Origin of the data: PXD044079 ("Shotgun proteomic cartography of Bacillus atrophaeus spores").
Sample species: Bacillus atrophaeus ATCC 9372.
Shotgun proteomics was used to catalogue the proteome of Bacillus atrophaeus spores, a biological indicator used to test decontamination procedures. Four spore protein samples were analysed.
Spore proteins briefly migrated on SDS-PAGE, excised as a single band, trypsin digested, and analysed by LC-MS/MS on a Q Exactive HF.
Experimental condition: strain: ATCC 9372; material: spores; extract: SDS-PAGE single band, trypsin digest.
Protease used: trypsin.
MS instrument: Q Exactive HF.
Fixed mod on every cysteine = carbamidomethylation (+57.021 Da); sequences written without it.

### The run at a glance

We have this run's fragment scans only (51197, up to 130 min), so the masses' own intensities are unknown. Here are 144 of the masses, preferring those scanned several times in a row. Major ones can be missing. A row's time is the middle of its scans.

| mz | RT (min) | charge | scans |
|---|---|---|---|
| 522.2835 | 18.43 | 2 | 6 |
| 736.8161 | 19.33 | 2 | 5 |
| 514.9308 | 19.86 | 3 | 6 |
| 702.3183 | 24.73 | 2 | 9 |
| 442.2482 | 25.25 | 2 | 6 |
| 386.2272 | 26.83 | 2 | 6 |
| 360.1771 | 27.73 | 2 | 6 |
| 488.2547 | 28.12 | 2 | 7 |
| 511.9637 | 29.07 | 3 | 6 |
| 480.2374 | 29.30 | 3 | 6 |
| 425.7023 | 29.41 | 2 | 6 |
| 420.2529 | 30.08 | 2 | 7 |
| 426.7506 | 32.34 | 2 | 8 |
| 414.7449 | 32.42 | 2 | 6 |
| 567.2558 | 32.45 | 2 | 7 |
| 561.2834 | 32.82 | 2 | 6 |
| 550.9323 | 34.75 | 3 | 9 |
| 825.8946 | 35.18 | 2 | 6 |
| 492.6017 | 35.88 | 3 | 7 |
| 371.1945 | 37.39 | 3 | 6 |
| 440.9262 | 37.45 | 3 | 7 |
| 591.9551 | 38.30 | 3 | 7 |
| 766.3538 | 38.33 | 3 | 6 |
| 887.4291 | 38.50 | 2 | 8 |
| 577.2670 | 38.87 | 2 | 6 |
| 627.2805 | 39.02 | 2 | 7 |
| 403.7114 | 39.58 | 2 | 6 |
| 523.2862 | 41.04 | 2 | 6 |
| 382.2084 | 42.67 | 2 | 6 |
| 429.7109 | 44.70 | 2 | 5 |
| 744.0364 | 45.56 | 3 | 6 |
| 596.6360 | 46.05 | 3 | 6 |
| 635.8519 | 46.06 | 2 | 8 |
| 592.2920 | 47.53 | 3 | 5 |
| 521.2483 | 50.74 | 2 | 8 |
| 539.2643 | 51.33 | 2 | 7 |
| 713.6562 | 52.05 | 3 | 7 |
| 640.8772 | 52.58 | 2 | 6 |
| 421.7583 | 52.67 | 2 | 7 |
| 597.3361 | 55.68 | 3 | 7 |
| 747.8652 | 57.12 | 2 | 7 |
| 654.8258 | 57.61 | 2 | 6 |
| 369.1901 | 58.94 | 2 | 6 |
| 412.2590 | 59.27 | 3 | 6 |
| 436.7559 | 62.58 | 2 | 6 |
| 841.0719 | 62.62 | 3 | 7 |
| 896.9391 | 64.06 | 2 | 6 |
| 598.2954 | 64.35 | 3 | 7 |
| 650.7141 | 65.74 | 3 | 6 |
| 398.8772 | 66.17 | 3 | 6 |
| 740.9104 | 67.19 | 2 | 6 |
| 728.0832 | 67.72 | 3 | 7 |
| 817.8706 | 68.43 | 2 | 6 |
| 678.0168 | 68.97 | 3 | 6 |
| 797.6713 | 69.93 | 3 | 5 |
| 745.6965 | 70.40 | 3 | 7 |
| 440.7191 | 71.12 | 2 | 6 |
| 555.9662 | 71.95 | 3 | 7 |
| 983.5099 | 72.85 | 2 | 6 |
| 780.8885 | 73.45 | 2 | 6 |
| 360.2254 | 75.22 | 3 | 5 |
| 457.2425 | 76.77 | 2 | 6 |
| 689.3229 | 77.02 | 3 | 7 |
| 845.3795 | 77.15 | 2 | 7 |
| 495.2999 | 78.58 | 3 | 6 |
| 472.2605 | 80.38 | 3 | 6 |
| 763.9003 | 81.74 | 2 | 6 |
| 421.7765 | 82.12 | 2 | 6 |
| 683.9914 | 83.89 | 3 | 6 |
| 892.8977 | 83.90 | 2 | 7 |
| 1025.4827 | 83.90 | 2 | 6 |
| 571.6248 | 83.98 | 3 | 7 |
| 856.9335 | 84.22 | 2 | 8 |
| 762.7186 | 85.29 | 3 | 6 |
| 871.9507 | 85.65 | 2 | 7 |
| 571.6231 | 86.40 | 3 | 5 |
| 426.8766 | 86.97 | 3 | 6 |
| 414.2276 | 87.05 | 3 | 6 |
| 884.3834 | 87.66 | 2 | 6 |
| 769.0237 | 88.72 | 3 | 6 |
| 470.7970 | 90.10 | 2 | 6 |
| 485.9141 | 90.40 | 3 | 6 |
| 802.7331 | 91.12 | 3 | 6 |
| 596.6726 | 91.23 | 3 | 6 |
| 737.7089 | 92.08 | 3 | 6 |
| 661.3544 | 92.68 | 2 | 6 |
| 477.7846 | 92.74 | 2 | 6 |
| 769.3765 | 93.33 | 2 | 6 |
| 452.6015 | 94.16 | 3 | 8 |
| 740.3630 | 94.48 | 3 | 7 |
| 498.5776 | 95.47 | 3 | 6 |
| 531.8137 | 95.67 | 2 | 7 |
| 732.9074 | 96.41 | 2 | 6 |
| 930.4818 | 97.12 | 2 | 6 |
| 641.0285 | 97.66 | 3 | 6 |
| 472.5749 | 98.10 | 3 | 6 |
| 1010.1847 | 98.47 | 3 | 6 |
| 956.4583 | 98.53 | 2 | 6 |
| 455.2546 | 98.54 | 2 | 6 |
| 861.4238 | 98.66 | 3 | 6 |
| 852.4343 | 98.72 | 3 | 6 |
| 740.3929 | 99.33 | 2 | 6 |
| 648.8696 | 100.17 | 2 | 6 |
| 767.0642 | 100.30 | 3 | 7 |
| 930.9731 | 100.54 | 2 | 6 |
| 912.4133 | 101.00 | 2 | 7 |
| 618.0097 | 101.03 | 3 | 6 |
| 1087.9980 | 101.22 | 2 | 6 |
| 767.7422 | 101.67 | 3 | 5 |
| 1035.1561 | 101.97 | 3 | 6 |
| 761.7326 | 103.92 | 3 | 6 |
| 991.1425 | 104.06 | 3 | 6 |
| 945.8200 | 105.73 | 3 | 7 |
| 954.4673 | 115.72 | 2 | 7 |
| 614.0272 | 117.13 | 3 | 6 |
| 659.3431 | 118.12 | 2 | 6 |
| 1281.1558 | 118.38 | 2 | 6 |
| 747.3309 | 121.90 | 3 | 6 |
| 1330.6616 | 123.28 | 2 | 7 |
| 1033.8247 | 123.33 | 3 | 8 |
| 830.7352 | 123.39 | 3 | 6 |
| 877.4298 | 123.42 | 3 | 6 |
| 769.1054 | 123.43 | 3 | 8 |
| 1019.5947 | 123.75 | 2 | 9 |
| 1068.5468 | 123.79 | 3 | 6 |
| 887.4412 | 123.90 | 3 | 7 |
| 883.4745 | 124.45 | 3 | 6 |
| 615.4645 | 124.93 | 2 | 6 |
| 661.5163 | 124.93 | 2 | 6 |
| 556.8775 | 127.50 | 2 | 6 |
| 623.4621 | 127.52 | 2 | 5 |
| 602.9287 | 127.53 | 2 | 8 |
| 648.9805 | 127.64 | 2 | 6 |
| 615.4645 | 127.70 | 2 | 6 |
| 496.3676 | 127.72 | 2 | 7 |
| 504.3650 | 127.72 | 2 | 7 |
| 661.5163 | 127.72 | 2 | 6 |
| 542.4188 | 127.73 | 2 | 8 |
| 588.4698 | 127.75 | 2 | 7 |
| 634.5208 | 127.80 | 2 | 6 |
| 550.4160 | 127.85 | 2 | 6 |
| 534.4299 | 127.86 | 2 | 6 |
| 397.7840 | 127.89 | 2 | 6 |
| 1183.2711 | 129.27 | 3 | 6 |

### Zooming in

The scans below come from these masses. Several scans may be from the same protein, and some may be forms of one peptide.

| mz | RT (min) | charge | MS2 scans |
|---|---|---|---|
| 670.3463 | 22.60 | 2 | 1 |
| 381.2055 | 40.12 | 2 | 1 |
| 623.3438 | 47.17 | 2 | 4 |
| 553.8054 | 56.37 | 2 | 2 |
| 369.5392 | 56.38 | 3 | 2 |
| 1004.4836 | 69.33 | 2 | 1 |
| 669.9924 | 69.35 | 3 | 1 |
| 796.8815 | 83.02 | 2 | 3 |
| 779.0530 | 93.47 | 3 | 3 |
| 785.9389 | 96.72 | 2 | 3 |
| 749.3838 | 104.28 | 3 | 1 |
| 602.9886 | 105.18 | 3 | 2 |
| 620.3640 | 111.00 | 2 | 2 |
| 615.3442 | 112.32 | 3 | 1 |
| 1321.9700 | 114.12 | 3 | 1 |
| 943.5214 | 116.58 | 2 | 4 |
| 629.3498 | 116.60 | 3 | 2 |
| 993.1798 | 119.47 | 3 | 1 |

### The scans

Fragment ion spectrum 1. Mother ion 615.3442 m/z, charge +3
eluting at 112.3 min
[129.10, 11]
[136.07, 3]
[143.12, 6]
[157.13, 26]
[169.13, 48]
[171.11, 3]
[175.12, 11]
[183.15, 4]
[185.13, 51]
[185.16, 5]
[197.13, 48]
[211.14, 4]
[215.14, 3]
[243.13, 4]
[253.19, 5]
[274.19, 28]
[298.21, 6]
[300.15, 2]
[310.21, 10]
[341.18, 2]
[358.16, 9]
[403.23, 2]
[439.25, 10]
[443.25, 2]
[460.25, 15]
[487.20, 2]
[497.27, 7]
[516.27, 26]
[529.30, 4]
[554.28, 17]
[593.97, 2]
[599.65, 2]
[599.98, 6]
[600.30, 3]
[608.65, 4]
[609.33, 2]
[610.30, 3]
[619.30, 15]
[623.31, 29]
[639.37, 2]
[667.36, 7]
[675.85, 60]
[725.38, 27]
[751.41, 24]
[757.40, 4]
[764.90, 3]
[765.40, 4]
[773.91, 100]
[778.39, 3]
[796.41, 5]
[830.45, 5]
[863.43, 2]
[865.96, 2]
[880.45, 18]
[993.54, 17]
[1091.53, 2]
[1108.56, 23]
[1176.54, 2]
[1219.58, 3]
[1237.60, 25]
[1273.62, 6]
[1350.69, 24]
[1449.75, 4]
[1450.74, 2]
Candidates: {"LAIPVIEDLEKYGEVR": "99%"}
From: Membrane serine protease Do (BATR1942_18270, A0ABN3ZEK9)
Annotation: 175.12 = y_1 | 274.19 = y_2 | 403.23 = y_3 | 460.25 = y_4 | 623.31 = y_5 | 751.41 = y_6 | 880.45 = y_7 | 993.54 = y_8 | 497.27 = y_8++ | 1108.56 = y_9 | 1237.60 = y_10 | 619.30 = y_10++ | 1350.69 = y_11 | 675.85 = y_11++ | 1449.75 = y_12 | 725.38 = y_12++ | 773.91 = y_13++ | 516.27 = y_13+++ | 830.45 = y_14++ | 185.13 = b_2 | 298.21 = b_3 | 863.43 = y_7-NH3 | 1091.53 = y_9-NH3 | 1219.58 = y_10-H2O | 610.30 = y_10-H2O++ | 764.90 = y_13-H2O++ | 765.40 = y_13-NH3++ | 157.13 = a_2 | 169.13 = PV-CO internal | 183.15 = IP-CO internal | 197.13 = PV internal | 211.14 = IP internal | 215.14 = IE-CO internal | 243.13 = IE internal | 310.21 = IPV internal | 358.16 = IED internal | 439.25 = PVIE internal | 487.20 = EDLE internal | 554.28 = PVIED internal | 667.36 = PVIEDL internal | 136.07 = imm Y

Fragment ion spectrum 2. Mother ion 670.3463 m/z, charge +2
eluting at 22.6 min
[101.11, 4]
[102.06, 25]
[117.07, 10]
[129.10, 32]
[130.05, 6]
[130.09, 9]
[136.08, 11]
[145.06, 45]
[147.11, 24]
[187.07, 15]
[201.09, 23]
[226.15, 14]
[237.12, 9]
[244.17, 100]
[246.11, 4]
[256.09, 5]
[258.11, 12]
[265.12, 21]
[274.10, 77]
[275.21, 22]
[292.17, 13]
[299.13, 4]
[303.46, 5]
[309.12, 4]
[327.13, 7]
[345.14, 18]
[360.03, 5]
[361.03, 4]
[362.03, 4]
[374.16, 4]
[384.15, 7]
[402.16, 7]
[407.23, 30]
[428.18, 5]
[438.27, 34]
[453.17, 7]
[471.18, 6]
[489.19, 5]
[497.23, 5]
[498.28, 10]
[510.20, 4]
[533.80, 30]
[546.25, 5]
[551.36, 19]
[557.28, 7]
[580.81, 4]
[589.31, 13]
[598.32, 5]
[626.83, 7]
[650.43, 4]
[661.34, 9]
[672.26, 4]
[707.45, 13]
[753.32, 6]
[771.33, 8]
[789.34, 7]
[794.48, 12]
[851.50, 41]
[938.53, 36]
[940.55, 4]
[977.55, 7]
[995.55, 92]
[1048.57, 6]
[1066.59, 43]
Candidates: {"SGEAGSGSGVIYKK": "99%"}
From: Membrane serine protease Do (BATR1942_18270, A0ABN3ZEK9)
Annotation: 147.11 = y_1 | 275.21 = y_2 | 438.27 = y_3 | 551.36 = y_4 | 650.43 = y_5 | 707.45 = y_6 | 794.48 = y_7 | 851.50 = y_8 | 938.53 = y_9 | 995.55 = y_10 | 498.28 = y_10++ | 1066.59 = y_11 | 533.80 = y_11++ | 598.32 = y_12++ | 626.83 = y_13++ | 145.06 = b_2 | 274.10 = b_3 | 345.14 = b_4 | 402.16 = b_5 | 489.19 = b_6 | 789.34 = b_10 | 129.10 = y_1-H2O | 130.09 = y_1-NH3 | 977.55 = y_10-H2O | 589.31 = y_12-H2O++ | 256.09 = b_3-H2O | 327.13 = b_4-H2O | 384.15 = b_5-H2O | 471.18 = b_6-H2O | 672.26 = b_9-H2O | 771.33 = b_10-H2O | 117.07 = a_2 | 246.11 = a_3 | 374.16 = a_5 | 661.34 = parent-H2O++ | 187.07 = GE internal | 201.09 = EA internal | 258.11 = GEA internal | 292.17 = YK internal | 101.11 = imm K | 102.06 = imm E | 136.08 = imm Y

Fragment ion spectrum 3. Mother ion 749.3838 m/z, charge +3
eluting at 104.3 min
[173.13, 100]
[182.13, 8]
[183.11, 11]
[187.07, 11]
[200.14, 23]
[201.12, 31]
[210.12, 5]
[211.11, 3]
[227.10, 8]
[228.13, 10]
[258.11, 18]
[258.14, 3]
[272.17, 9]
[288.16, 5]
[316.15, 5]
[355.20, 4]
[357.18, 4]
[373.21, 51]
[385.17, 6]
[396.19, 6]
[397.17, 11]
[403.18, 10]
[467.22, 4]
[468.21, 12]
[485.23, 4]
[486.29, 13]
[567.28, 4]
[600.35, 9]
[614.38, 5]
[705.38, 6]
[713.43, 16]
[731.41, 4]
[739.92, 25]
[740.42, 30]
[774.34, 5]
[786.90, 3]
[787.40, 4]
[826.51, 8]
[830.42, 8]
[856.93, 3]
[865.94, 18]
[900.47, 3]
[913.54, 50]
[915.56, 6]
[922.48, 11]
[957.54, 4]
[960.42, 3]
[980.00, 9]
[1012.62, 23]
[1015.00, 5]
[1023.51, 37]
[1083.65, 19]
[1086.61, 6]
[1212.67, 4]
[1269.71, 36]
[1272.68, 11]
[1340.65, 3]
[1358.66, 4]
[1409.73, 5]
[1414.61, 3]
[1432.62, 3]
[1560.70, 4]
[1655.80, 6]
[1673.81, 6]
Candidates: {"SLSDIASYHWEETLKLPEK": "99%"}
From: Membrane serine protease Do (BATR1942_18270, A0ABN3ZEK9)
Annotation: 373.21 = y_3 | 486.29 = y_4 | 614.38 = y_5 | 957.54 = y_8 | 1086.61 = y_9 | 1272.68 = y_10 | 1409.73 = y_11 | 705.38 = y_11++ | 786.90 = y_12++ | 830.42 = y_13++ | 865.94 = y_14++ | 922.48 = y_15++ | 980.00 = y_16++ | 1023.51 = y_17++ | 201.12 = b_2 | 288.16 = b_3 | 403.18 = b_4 | 258.14 = y_2-H2O | 355.20 = y_3-H2O | 856.93 = y_14-H2O++ | 1015.00 = y_17-NH3++ | 183.11 = b_2-H2O | 385.17 = b_4-H2O | 173.13 = a_2 | 227.10 = PE internal | 316.15 = LSD internal | 787.40 = y_12++ 13C
Probable second peptide in the scan: QVGEAVSILNLTPR [z=2] - 228.13 = b_2 | 272.17 = y_2 | 485.23 = b_5 | 600.35 = y_5 | 713.43 = y_6 | 826.51 = y_7 | 913.54 = y_8 | 1012.62 = y_9 | 1083.65 = y_10 | 1269.71 = y_12

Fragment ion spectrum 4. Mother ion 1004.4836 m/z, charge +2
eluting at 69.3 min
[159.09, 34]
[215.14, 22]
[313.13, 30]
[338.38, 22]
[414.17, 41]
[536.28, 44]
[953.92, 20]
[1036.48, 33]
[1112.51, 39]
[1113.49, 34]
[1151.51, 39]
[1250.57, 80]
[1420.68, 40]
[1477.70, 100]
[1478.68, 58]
Candidates: {"GSWTVGGIVDNSADSKTDAK": "90%"}
From: Uncharacterized protein (BATR1942_03655, A0ABM5LV06)
Annotation: 1036.48 = y_10 | 1151.51 = y_11 | 1250.57 = y_12 | 1420.68 = y_14 | 1477.70 = y_15 | 313.13 = b_3-H2O | 414.17 = b_4-H2O | 159.09 = imm W

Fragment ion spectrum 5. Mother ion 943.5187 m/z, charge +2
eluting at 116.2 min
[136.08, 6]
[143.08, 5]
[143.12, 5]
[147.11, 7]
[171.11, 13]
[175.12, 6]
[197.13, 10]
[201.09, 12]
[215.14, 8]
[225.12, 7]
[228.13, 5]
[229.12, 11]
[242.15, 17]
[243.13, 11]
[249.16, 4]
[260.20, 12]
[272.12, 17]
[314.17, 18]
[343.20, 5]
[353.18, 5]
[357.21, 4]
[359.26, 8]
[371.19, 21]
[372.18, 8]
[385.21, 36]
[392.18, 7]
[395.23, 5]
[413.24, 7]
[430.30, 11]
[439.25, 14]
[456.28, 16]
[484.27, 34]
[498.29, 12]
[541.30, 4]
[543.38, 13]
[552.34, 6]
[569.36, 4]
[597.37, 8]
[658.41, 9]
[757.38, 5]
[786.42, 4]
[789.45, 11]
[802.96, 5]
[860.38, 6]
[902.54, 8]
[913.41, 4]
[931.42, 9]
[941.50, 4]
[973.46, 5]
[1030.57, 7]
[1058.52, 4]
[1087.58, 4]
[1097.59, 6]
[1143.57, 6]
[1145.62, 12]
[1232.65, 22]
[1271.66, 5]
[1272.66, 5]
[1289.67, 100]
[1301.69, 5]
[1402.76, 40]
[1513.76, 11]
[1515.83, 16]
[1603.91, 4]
Candidates: {"VAAELIGSDQLMDLAVLK": "99%"}
From: Membrane serine protease Do (BATR1942_18270, A0ABN3ZEK9)
Annotation: 147.11 = y_1 | 260.20 = y_2 | 359.26 = y_3 | 430.30 = y_4 | 543.38 = y_5 | 658.41 = y_6 | 789.45 = y_7 | 902.54 = y_8 | 1145.62 = y_10 | 1232.65 = y_11 | 1289.67 = y_12 | 1402.76 = y_13 | 1515.83 = y_14 | 171.11 = b_2 | 242.15 = b_3 | 371.19 = b_4 | 484.27 = b_5 | 1097.59 = b_11 | 1271.66 = y_12-H2O | 1272.66 = y_12-NH3 | 353.18 = b_4-H2O | 143.12 = a_2 | 343.20 = a_4 | 456.28 = a_5 | 143.08 = AA internal | 201.09 = AE internal | 229.12 = DL internal | 272.12 = AAE internal | 314.17 = AEL internal | 385.21 = AAEL internal
Probable second peptide in the scan: EIELPEPVSNGFPDVDTSIHFDVLR [z=3] - 175.12 = y_1 | 243.13 = b_2 | 372.18 = b_3 | 786.42 = y_6 | 1087.58 = y_9 | 1513.76 = y_13

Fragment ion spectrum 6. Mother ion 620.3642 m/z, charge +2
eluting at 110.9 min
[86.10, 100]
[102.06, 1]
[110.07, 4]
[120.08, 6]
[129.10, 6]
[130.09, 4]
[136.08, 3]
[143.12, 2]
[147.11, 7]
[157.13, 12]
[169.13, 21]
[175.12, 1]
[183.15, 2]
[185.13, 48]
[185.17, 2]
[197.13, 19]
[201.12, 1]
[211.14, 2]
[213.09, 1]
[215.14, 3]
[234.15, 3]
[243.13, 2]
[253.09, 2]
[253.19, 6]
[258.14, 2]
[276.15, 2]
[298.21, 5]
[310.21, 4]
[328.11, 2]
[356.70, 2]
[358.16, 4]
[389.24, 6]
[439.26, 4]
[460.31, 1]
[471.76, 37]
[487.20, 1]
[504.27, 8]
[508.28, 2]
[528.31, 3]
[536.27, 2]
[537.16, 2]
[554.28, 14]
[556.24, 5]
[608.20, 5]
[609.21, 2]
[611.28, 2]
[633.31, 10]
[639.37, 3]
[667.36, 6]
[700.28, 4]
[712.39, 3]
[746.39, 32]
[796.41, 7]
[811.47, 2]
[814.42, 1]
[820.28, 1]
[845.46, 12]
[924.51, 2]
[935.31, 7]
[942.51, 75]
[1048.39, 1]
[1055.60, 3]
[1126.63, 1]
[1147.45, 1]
Compared with scan 1, the neutral mass is about 604.30 Da lighter. Recurring here: that scan's b_2 and b_3. Shifted by that mass: scan 1's y_6 to 147.11 (y_1 here), y_7 to 276.15 (y_2 here), y_8 to 389.24 (y_3 here), y_9 to 504.27 (y_4 here), y_10 to 633.31 (y_5 here).
Candidates: {"LAIPVIEDLEK": "99%"}
From: Membrane serine protease Do (BATR1942_18270, A0ABN3ZEK9)
Annotation: 147.11 = y_1 | 276.15 = y_2 | 389.24 = y_3 | 504.27 = y_4 | 633.31 = y_5 | 746.39 = y_6 | 845.46 = y_7 | 942.51 = y_8 | 471.76 = y_8++ | 1055.60 = y_9 | 1126.63 = y_10 | 185.13 = b_2 | 298.21 = b_3 | 129.10 = y_1-H2O | 130.09 = y_1-NH3 | 258.14 = y_2-H2O | 924.51 = y_8-H2O | 157.13 = a_2 | 169.13 = PV-CO internal | 183.15 = IP-CO internal | 197.13 = PV internal | 211.14 = IP internal | 215.14 = IE-CO internal | 243.13 = IE internal | 310.21 = IPV internal | 358.16 = IED internal | 439.26 = PVIE internal | 487.20 = EDLE internal | 554.28 = PVIED internal | 667.36 = PVIEDL internal | 86.10 = imm L/I | 102.06 = imm E

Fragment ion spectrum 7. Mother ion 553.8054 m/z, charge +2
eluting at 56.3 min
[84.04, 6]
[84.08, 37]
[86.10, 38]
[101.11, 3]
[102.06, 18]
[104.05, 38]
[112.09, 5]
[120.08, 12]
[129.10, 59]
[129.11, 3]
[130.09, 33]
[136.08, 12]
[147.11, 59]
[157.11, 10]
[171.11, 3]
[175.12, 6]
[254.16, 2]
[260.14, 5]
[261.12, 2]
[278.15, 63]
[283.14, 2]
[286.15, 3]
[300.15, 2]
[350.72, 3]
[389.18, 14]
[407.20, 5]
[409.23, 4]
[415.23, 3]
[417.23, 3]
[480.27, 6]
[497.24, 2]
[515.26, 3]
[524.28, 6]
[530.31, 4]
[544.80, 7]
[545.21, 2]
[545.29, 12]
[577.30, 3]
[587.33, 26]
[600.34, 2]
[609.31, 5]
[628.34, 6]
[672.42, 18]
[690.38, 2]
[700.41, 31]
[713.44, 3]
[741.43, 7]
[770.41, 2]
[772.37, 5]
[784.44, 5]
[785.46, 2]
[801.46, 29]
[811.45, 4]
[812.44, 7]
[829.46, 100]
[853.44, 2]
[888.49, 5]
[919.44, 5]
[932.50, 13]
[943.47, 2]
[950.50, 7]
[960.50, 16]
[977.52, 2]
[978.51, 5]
Candidates: {"RPYLGIEMK": "99%"}
From: Membrane serine protease Do (BATR1942_18270, A0ABN3ZEK9)
Annotation: 147.11 = y_1 | 278.15 = y_2 | 407.20 = y_3 | 577.30 = y_5 | 690.38 = y_6 | 853.44 = y_7 | 950.50 = y_8 | 254.16 = b_2 | 417.23 = b_3 | 530.31 = b_4 | 587.33 = b_5 | 700.41 = b_6 | 829.46 = b_7 | 415.23 = b_7++ | 960.50 = b_8 | 129.10 = y_1-H2O | 130.09 = y_1-NH3 | 260.14 = y_2-H2O | 261.12 = y_2-NH3 | 389.18 = y_3-H2O | 932.50 = y_8-H2O | 811.45 = b_7-H2O | 812.44 = b_7-NH3 | 943.47 = b_8-NH3 | 129.11 = a_1 | 672.42 = a_6 | 801.46 = a_7 | 544.80 = parent-H2O++ | 545.29 = parent-NH3++ | 171.11 = LG internal | 300.15 = GIE internal | 84.04 = imm E-H2O | 84.08 = imm K-NH3 | 86.10 = imm L/I | 101.11 = imm K | 102.06 = imm E | 104.05 = imm M | 112.09 = imm R-NH3 | 136.08 = imm Y

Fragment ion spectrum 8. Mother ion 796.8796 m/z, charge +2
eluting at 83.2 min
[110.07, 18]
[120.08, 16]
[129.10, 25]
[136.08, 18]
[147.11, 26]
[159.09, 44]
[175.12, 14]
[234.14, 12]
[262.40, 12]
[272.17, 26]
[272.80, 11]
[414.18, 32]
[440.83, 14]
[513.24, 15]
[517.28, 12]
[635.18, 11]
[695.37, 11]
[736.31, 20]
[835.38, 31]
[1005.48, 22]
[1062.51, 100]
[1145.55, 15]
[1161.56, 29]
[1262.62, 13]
Compared with scan 4, this peptide measures about 415.21 Da lighter. Moved by the same mass: scan 4's y_11 to 736.31 (y_7 here), y_12 to 835.38 (y_8 here), y_14 to 1005.48 (y_10 here), y_15 to 1062.51 (y_11 here).
Candidates: {"GSWTVGGIVDNSADSK": "99%"}
From: Uncharacterized protein (BATR1942_03655, A0ABM5LV06)
Annotation: 147.11 = y_1 | 234.14 = y_2 | 736.31 = y_7 | 835.38 = y_8 | 1005.48 = y_10 | 1062.51 = y_11 | 1161.56 = y_12 | 1262.62 = y_13 | 129.10 = y_1-H2O | 414.18 = b_4-H2O | 513.24 = b_5-H2O | 159.09 = imm W

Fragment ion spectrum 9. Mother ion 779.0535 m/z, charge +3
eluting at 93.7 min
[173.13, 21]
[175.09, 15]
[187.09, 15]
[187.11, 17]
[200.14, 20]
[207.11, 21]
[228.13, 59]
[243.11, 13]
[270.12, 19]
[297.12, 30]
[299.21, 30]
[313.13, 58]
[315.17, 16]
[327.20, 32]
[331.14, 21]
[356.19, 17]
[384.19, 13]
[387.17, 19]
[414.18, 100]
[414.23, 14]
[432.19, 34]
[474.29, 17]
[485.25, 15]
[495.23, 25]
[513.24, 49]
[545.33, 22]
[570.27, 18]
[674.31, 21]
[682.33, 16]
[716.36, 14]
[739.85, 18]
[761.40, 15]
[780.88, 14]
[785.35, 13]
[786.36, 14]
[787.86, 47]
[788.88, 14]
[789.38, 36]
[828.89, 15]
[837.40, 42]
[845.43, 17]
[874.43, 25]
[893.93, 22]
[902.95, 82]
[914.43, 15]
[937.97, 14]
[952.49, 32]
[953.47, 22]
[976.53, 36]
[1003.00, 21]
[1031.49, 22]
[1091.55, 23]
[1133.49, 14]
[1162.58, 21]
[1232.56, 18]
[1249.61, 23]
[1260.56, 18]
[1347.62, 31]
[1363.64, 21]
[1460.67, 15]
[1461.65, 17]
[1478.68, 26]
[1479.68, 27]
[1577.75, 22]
Against scan 8, the neutral mass is about 742.39 Da heavier. Moved by the same mass: scan 8's y_2 to 976.53 (y_9 here), y_7 to 1478.68 (y_14 here), y_8 to 1577.75 (y_15 here).
Candidates: {"GSWTVGGIVDNSADSKTDAKDVI": "99%"}
From: Uncharacterized protein (BATR1942_03655, A0ABM5LV06)
Annotation: 474.29 = y_4 | 545.33 = y_5 | 761.40 = y_7 | 976.53 = y_9 | 1091.55 = y_10 | 1162.58 = y_11 | 1249.61 = y_12 | 682.33 = y_13++ | 1478.68 = y_14 | 739.85 = y_14++ | 1577.75 = y_15 | 789.38 = y_15++ | 874.43 = y_17++ | 902.95 = y_18++ | 952.49 = y_19++ | 1003.00 = y_20++ | 331.14 = b_3 | 432.19 = b_4 | 787.86 = b_16++ | 1460.67 = y_14-H2O | 1461.65 = y_14-NH3 | 780.88 = y_15-NH3++ | 837.40 = y_16-NH3++ | 893.93 = y_18-H2O++ | 313.13 = b_3-H2O | 414.18 = b_4-H2O | 513.24 = b_5-H2O | 570.27 = b_6-H2O | 200.14 = AK internal | 228.13 = GGI internal | 315.17 = DAK internal | 327.20 = VGGI internal | 414.23 = AKDV internal | 1479.68 = y_14 13C

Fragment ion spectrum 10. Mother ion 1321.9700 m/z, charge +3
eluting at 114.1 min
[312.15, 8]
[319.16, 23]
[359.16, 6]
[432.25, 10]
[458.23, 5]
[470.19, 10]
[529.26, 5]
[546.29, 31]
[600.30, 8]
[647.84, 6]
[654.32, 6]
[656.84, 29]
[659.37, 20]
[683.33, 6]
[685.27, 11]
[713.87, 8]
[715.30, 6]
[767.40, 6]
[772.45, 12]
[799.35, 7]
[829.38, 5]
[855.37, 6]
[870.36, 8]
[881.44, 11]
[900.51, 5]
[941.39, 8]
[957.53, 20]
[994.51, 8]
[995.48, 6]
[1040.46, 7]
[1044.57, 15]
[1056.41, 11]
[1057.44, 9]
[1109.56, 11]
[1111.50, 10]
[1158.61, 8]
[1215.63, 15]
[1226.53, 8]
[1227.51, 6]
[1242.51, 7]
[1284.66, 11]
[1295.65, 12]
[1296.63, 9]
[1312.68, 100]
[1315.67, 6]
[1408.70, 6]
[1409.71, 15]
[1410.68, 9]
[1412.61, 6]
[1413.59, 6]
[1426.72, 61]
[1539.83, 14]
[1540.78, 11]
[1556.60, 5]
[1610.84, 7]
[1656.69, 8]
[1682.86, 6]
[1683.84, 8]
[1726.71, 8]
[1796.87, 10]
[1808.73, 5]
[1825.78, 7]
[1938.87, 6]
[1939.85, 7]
Candidates: {"AVPVDSNGDGQADWNAEVLQTDAAINPGNSGGALLNIDGK": "99%"}
From: Membrane serine protease Do (BATR1942_18270, A0ABN3ZEK9)
Annotation: 319.16 = y_3 | 432.25 = y_4 | 546.29 = y_5 | 659.37 = y_6 | 772.45 = y_7 | 900.51 = y_9 | 957.53 = y_10 | 1044.57 = y_11 | 1158.61 = y_12 | 1215.63 = y_13 | 1312.68 = y_14 | 656.84 = y_14++ | 1426.72 = y_15 | 713.87 = y_15++ | 1539.83 = y_16 | 1610.84 = y_17 | 683.33 = b_7 | 855.37 = b_9 | 1040.46 = b_11 | 1111.50 = b_12 | 1226.53 = b_13 | 1412.61 = b_14 | 1726.71 = b_17 | 1825.78 = b_18 | 1938.87 = b_19 | 529.26 = y_5-NH3 | 1295.65 = y_14-NH3 | 647.84 = y_14-H2O++ | 1408.70 = y_15-H2O | 1409.71 = y_15-NH3 | 312.15 = PVD internal | 359.16 = TDAA internal

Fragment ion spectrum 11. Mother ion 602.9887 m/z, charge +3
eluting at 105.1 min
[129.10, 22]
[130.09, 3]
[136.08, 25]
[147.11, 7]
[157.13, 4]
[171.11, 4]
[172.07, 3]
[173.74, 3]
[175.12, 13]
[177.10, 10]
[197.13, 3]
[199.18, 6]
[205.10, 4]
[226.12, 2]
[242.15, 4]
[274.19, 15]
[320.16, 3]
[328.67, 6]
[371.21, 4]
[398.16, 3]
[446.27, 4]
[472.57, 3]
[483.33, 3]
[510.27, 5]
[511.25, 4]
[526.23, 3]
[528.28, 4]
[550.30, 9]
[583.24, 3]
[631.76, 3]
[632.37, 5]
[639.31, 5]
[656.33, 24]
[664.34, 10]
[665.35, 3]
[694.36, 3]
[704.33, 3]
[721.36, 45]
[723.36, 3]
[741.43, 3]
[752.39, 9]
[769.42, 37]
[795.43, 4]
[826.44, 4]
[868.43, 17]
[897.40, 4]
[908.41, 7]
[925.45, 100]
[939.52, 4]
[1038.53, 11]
Candidates: {"NGDKIQLIGFGNFEVR": "99%"}
From: Non-specific DNA-binding protein HBsu signal recognition particle-like (SRP) component (BATR1942_09265, A0ABM5LYH2)
Annotation: 175.12 = y_1 | 274.19 = y_2 | 550.30 = y_4 | 664.34 = y_5 | 721.36 = y_6 | 868.43 = y_7 | 925.45 = y_8 | 1038.53 = y_9 | 172.07 = b_2 | 528.28 = b_5 | 656.33 = b_6 | 328.67 = b_6++ | 769.42 = b_7 | 939.52 = b_9 | 704.33 = y_6-NH3 | 398.16 = b_4-NH3 | 510.27 = b_5-H2O | 511.25 = b_5-NH3 | 639.31 = b_6-NH3 | 320.16 = b_6-NH3++ | 752.39 = b_7-NH3 | 741.43 = a_7 | 171.11 = IG internal | 177.10 = GF-CO internal | 205.10 = GF internal | 242.15 = IQ internal | 483.33 = KIQL internal

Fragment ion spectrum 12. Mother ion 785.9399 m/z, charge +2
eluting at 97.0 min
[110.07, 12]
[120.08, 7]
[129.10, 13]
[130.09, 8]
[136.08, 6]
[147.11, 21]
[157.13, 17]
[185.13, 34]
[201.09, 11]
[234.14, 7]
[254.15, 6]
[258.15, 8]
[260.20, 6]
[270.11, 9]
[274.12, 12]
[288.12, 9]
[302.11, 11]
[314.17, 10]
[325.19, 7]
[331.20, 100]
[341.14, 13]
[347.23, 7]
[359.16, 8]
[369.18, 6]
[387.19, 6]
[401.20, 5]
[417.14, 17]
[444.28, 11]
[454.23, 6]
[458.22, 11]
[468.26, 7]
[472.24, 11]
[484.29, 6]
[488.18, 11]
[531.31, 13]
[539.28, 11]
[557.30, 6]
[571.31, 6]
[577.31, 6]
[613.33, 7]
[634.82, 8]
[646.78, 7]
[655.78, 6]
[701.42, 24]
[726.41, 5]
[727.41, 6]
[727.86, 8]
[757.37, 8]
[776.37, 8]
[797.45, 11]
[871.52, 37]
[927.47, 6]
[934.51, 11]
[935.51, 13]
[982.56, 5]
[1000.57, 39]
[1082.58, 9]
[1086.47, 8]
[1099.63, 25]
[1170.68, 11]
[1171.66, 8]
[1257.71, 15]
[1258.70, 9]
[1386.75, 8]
Candidates: {"IAESAVEGIGLSIPSK": "99%"}
From: Membrane serine protease Do (BATR1942_18270, A0ABN3ZEK9)
Annotation: 147.11 = y_1 | 234.14 = y_2 | 331.20 = y_3 | 444.28 = y_4 | 531.31 = y_5 | 701.42 = y_7 | 871.52 = y_9 | 1000.57 = y_10 | 1099.63 = y_11 | 1170.68 = y_12 | 1257.71 = y_13 | 1386.75 = y_14 | 185.13 = b_2 | 314.17 = b_3 | 401.20 = b_4 | 472.24 = b_5 | 571.31 = b_6 | 757.37 = b_8 | 927.47 = b_10 | 129.10 = y_1-H2O | 130.09 = y_1-NH3 | 982.56 = y_10-H2O | 454.23 = b_5-H2O | 157.13 = a_2 | 201.09 = AE internal | 258.15 = SAV internal | 270.11 = AES-H2O internal | 288.12 = AES internal | 359.16 = AESA internal | 387.19 = ESAV internal
Probable second peptide in the scan: DWDAFHAIEHSLK [z=2] - 260.20 = y_2 | 302.11 = b_2 | 347.23 = y_3 | 417.14 = b_3 | 484.29 = y_4 | 488.18 = b_4 | 613.33 = y_5 | 726.41 = y_6 | 797.45 = y_7 | 934.51 = y_8

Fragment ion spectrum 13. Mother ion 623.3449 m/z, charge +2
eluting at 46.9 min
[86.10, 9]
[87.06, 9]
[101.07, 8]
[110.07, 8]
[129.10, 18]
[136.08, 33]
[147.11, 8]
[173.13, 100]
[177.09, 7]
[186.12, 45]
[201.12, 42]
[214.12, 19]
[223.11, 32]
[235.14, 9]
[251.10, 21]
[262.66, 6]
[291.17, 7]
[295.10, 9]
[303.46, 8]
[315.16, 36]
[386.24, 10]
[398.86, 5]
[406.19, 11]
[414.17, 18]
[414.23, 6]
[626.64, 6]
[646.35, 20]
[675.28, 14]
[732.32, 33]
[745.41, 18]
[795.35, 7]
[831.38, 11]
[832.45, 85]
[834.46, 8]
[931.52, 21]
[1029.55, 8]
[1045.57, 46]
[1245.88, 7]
Candidates: {"TVNVSVNNAVTK": "99%"}
From: Membrane serine protease Do (BATR1942_18270, A0ABN3ZEK9)
Annotation: 147.11 = y_1 | 646.35 = y_6 | 745.41 = y_7 | 832.45 = y_8 | 931.52 = y_9 | 1045.57 = y_10 | 201.12 = b_2 | 315.16 = b_3 | 414.23 = b_4 | 129.10 = y_1-H2O | 173.13 = a_2 | 386.24 = a_4 | 186.12 = VN-CO internal | 214.12 = VN internal | 87.06 = imm N

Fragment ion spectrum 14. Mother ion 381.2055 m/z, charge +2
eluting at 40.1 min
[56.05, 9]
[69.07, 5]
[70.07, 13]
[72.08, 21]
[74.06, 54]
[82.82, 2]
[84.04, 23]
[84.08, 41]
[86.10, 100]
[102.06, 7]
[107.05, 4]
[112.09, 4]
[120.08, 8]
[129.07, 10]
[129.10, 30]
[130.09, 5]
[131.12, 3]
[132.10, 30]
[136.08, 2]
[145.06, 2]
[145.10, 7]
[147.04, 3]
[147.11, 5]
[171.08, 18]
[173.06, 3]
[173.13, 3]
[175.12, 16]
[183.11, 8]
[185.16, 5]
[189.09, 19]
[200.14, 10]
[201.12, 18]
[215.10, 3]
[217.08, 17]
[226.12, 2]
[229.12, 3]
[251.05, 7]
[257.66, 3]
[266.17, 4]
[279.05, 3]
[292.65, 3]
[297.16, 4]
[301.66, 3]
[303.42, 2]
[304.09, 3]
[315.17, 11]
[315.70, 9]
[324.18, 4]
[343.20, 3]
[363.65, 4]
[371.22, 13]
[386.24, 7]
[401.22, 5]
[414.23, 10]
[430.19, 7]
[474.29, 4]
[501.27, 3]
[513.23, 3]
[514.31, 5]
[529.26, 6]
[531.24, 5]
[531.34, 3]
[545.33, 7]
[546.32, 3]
Candidates: {"TDAKDVI": "95%"}
From: Uncharacterized protein (BATR1942_03655, A0ABM5LV06)
Annotation: 132.10 = y_1 | 474.29 = y_4 | 545.33 = y_5 | 217.08 = b_2 | 531.24 = b_5 | 513.23 = b_5-H2O | 74.06 = a_1 | 189.09 = a_2 | 315.17 = DAK internal | 343.20 = KDV internal | 414.23 = AKDV internal | 430.19 = DAKD internal | 72.08 = imm V | 84.08 = imm K-NH3 | 86.10 = imm L/I

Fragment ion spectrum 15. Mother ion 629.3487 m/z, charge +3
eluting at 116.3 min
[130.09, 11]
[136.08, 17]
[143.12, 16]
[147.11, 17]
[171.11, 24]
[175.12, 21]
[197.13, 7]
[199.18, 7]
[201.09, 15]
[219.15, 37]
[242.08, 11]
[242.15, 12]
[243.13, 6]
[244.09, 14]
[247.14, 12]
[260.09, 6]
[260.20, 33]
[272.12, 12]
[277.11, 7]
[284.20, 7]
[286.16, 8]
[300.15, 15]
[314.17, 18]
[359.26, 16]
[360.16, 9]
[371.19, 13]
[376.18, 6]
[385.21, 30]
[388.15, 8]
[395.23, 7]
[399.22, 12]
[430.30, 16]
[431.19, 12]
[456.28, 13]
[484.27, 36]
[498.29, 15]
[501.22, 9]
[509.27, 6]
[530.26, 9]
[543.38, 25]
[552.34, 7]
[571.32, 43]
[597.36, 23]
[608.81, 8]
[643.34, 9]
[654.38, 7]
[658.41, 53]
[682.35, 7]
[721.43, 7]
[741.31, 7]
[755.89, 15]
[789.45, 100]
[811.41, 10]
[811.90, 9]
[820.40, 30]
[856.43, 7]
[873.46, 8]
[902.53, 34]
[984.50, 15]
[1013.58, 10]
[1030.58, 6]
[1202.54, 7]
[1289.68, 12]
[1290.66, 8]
The same neutral mass as scan 5, in a different charge state and at about the same time. The peaks in common include scan 5's y_2, y_3, y_4, y_5, y_6, y_7, y_8 and y_12.
Candidates: {"VAAELIGSDQLMDLAVLK": "99%"}
From: Membrane serine protease Do (BATR1942_18270, A0ABN3ZEK9)
Annotation: 147.11 = y_1 | 260.20 = y_2 | 359.26 = y_3 | 430.30 = y_4 | 543.38 = y_5 | 658.41 = y_6 | 789.45 = y_7 | 395.23 = y_7++ | 902.53 = y_8 | 1289.68 = y_12 | 171.11 = b_2 | 242.15 = b_3 | 371.19 = b_4 | 484.27 = b_5 | 597.36 = b_6 | 654.38 = b_7 | 856.43 = b_9 | 984.50 = b_10 | 130.09 = y_1-NH3 | 143.12 = a_2 | 456.28 = a_5 | 201.09 = AE internal | 242.08 = GSD-H2O internal | 243.13 = EL internal | 244.09 = DQ internal | 260.09 = GSD internal | 272.12 = AAE internal | 284.20 = LIG internal | 300.15 = DLA internal | 314.17 = AEL internal | 360.16 = LMD internal | 385.21 = AAEL internal | 388.15 = GSDQ internal | 399.22 = DLAV internal | 431.19 = MDLA internal

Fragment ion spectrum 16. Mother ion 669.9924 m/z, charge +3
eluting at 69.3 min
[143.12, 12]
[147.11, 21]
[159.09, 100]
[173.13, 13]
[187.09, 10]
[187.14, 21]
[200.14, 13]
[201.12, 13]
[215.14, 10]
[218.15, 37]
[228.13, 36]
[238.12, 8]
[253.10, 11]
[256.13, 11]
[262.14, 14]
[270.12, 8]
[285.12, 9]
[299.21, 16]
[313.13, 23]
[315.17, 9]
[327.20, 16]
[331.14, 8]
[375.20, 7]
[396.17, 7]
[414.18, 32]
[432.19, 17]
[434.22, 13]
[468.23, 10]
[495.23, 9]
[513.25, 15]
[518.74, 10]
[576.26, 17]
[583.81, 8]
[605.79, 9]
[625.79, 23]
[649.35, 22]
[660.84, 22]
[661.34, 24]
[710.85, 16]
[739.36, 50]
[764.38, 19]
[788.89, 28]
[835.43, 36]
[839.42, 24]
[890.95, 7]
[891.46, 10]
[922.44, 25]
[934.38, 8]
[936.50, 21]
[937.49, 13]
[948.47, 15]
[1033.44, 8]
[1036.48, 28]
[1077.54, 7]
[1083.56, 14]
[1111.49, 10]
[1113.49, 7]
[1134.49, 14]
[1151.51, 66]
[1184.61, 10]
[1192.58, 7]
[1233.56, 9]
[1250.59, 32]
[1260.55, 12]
The same neutral mass as scan 4, in a different charge state and at about the same time. Recurring here: that scan's y_10, y_11 and y_12.
Candidates: {"GSWTVGGIVDNSADSKTDAK": "99%"}
From: Uncharacterized protein (BATR1942_03655, A0ABM5LV06)
Annotation: 147.11 = y_1 | 218.15 = y_2 | 434.22 = y_4 | 649.35 = y_6 | 764.38 = y_7 | 835.43 = y_8 | 922.44 = y_9 | 1036.48 = y_10 | 518.74 = y_10++ | 1151.51 = y_11 | 576.26 = y_11++ | 1250.59 = y_12 | 625.79 = y_12++ | 710.85 = y_14++ | 739.36 = y_15++ | 788.89 = y_16++ | 839.42 = y_17++ | 331.14 = b_3 | 432.19 = b_4 | 200.14 = y_2-H2O | 201.12 = y_2-NH3 | 315.17 = y_3-H2O | 1134.49 = y_11-NH3 | 1233.56 = y_12-NH3 | 313.13 = b_3-H2O | 414.18 = b_4-H2O | 513.25 = b_5-H2O | 228.13 = GGI internal | 327.20 = VGGI internal | 159.09 = imm W

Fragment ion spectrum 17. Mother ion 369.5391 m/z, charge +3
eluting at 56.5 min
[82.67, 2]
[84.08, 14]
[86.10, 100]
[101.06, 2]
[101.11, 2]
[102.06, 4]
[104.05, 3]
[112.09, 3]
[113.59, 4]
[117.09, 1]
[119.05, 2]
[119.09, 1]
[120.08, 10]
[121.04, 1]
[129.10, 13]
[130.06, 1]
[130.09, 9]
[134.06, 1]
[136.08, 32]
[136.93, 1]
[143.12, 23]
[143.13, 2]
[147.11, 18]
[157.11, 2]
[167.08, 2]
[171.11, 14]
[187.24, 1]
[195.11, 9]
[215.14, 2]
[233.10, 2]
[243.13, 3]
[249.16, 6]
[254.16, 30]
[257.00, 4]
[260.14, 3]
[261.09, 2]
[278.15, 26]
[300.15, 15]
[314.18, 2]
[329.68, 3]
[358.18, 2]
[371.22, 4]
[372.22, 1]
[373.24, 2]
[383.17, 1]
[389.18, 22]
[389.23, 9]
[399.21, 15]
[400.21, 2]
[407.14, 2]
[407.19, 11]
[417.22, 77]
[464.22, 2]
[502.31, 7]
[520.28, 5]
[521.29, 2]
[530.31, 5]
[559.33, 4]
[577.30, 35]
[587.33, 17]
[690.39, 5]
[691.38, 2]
The same neutral mass as scan 7, in a different charge state and at about the same time. Recurring here: scan 7's b_3, b_4, b_5, y_1, y_2, y_3, y_5 and y_6.
Candidates: {"RPYLGIEMK": "99%"}
From: Membrane serine protease Do (BATR1942_18270, A0ABN3ZEK9)
Annotation: 147.11 = y_1 | 278.15 = y_2 | 407.19 = y_3 | 520.28 = y_4 | 577.30 = y_5 | 690.39 = y_6 | 254.16 = b_2 | 417.22 = b_3 | 530.31 = b_4 | 587.33 = b_5 | 129.10 = y_1-H2O | 130.09 = y_1-NH3 | 260.14 = y_2-H2O | 389.18 = y_3-H2O | 399.21 = b_3-H2O | 389.23 = a_3 | 502.31 = a_4 | 559.33 = a_5 | 143.12 = LG-CO internal | 171.11 = LG internal | 215.14 = IE-CO internal | 233.10 = EM-CO internal | 243.13 = IE internal | 261.09 = EM internal | 300.15 = GIE internal | 84.08 = imm K-NH3 | 86.10 = imm L/I | 101.11 = imm K | 102.06 = imm E | 104.05 = imm M | 112.09 = imm R-NH3 | 136.08 = imm Y

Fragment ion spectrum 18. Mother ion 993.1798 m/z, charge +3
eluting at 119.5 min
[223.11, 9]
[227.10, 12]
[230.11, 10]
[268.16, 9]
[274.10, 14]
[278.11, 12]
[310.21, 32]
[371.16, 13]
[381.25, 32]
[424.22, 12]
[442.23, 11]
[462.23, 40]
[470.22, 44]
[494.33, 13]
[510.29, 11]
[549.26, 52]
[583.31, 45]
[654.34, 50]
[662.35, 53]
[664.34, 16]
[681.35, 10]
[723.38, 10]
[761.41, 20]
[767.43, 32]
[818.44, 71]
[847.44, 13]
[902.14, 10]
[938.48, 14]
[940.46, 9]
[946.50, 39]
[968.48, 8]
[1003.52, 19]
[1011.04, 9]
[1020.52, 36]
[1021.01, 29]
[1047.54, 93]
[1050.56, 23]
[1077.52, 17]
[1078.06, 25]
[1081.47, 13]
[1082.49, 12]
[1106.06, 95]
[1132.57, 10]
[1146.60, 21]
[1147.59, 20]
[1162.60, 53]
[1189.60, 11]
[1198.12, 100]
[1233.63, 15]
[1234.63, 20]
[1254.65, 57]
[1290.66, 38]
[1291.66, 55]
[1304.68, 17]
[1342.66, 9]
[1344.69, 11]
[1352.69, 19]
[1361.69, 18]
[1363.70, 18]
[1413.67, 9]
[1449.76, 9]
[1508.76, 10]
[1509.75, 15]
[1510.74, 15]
Candidates: {"SGEPVIAIGNPLGLEFAGSVTQGVISGTER and a sodium ion in place of a proton (+21.982 Da), position not fixed by the fragments": "90%"}
From: Membrane serine protease Do (BATR1942_18270, A0ABN3ZEK9)
Annotation: 462.23 = y_4 | 549.26 = y_5 | 662.35 = y_6 | 761.41 = y_7 | 818.44 = y_8 | 946.50 = y_9 | 1047.54 = y_10 | 1146.60 = y_11 | 1233.63 = y_12 | 1290.66 = y_13 | 1361.69 = y_14 | 681.35 = y_14++ | 1508.76 = y_15 | 1020.52 = y_20++ | 1106.06 = y_22++ | 1162.60 = y_23++ | 1198.12 = y_24++ | 1254.65 = y_25++ | 902.14 = y_27+++ | 274.10 = b_3 | 371.16 = b_4 | 470.22 = b_5 | 583.31 = b_6 | 654.34 = b_7 | 767.43 = b_8 | 938.48 = b_10 | 223.11 = y_4-NH3++ | 1344.69 = y_14-NH3 | 1189.60 = y_24-NH3++ | 442.23 = a_5 | 227.10 = EP internal | 230.11 = TQ internal | 268.16 = PLG internal | 310.21 = PVI internal | 381.25 = PVIA internal | 494.33 = PVIAI internal | 1234.63 = y_12 13C | 1291.66 = y_13 13C | 1509.75 = y_15 13C

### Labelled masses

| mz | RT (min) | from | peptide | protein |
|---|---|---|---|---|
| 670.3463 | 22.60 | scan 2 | SGEAGSGSGVIYKK | Membrane serine protease Do (A0ABN3ZEK9) |
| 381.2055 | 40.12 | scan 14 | TDAKDVI | Uncharacterized protein (A0ABM5LV06) |
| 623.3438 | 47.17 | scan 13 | TVNVSVNNAVTK | Membrane serine protease Do (A0ABN3ZEK9) |
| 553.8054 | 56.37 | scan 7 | RPYLGIEMK | Membrane serine protease Do (A0ABN3ZEK9) |
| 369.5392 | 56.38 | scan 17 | RPYLGIEMK | Membrane serine protease Do (A0ABN3ZEK9) |
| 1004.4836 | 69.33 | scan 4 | GSWTVGGIVDNSADSKTDAK | Uncharacterized protein (A0ABM5LV06) |
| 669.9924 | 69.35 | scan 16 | GSWTVGGIVDNSADSKTDAK | Uncharacterized protein (A0ABM5LV06) |
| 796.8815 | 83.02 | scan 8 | GSWTVGGIVDNSADSK | Uncharacterized protein (A0ABM5LV06) |
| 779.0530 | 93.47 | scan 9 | GSWTVGGIVDNSADSKTDAKDVI | Uncharacterized protein (A0ABM5LV06) |
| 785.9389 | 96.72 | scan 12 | IAESAVEGIGLSIPSK | Membrane serine protease Do (A0ABN3ZEK9) |
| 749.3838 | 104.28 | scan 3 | SLSDIASYHWEETLKLPEK | Membrane serine protease Do (A0ABN3ZEK9) |
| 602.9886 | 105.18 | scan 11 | NGDKIQLIGFGNFEVR | Non-specific DNA-binding protein HBsu signal recognition particle-like (SRP) component (A0ABM5LYH2) |
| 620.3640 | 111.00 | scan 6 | LAIPVIEDLEK | Membrane serine protease Do (A0ABN3ZEK9) |
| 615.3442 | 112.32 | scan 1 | LAIPVIEDLEKYGEVR | Membrane serine protease Do (A0ABN3ZEK9) |
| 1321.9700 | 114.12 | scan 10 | AVPVDSNGDGQADWNAEVLQTDAAINPGNSGGALLNIDGK | Membrane serine protease Do (A0ABN3ZEK9) |
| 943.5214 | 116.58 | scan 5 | VAAELIGSDQLMDLAVLK | Membrane serine protease Do (A0ABN3ZEK9) |
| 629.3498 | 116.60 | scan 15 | VAAELIGSDQLMDLAVLK | Membrane serine protease Do (A0ABN3ZEK9) |
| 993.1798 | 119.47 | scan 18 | SGEPVIAIGNPLGLEFAGSVTQGVISGTER + a sodium ion in place of a proton (+21.982 Da) (site open) | Membrane serine protease Do (A0ABN3ZEK9) |

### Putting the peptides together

- Scans 1, 2, 3, 5, 6, 7, 10, 12, 13, 15, 17 and 18: 10 peptides of Membrane serine protease Do (BATR1942_18270, A0ABN3ZEK9). These scans cover residues 67-78, 102-115, 145-162, 182-251 and 260-319 of its 398 residues.
- Scans 4, 8, 9, 14 and 16: 4 peptides of Uncharacterized protein (BATR1942_03655, A0ABM5LV06). These scans cover residues 614-636 of its 636 residues.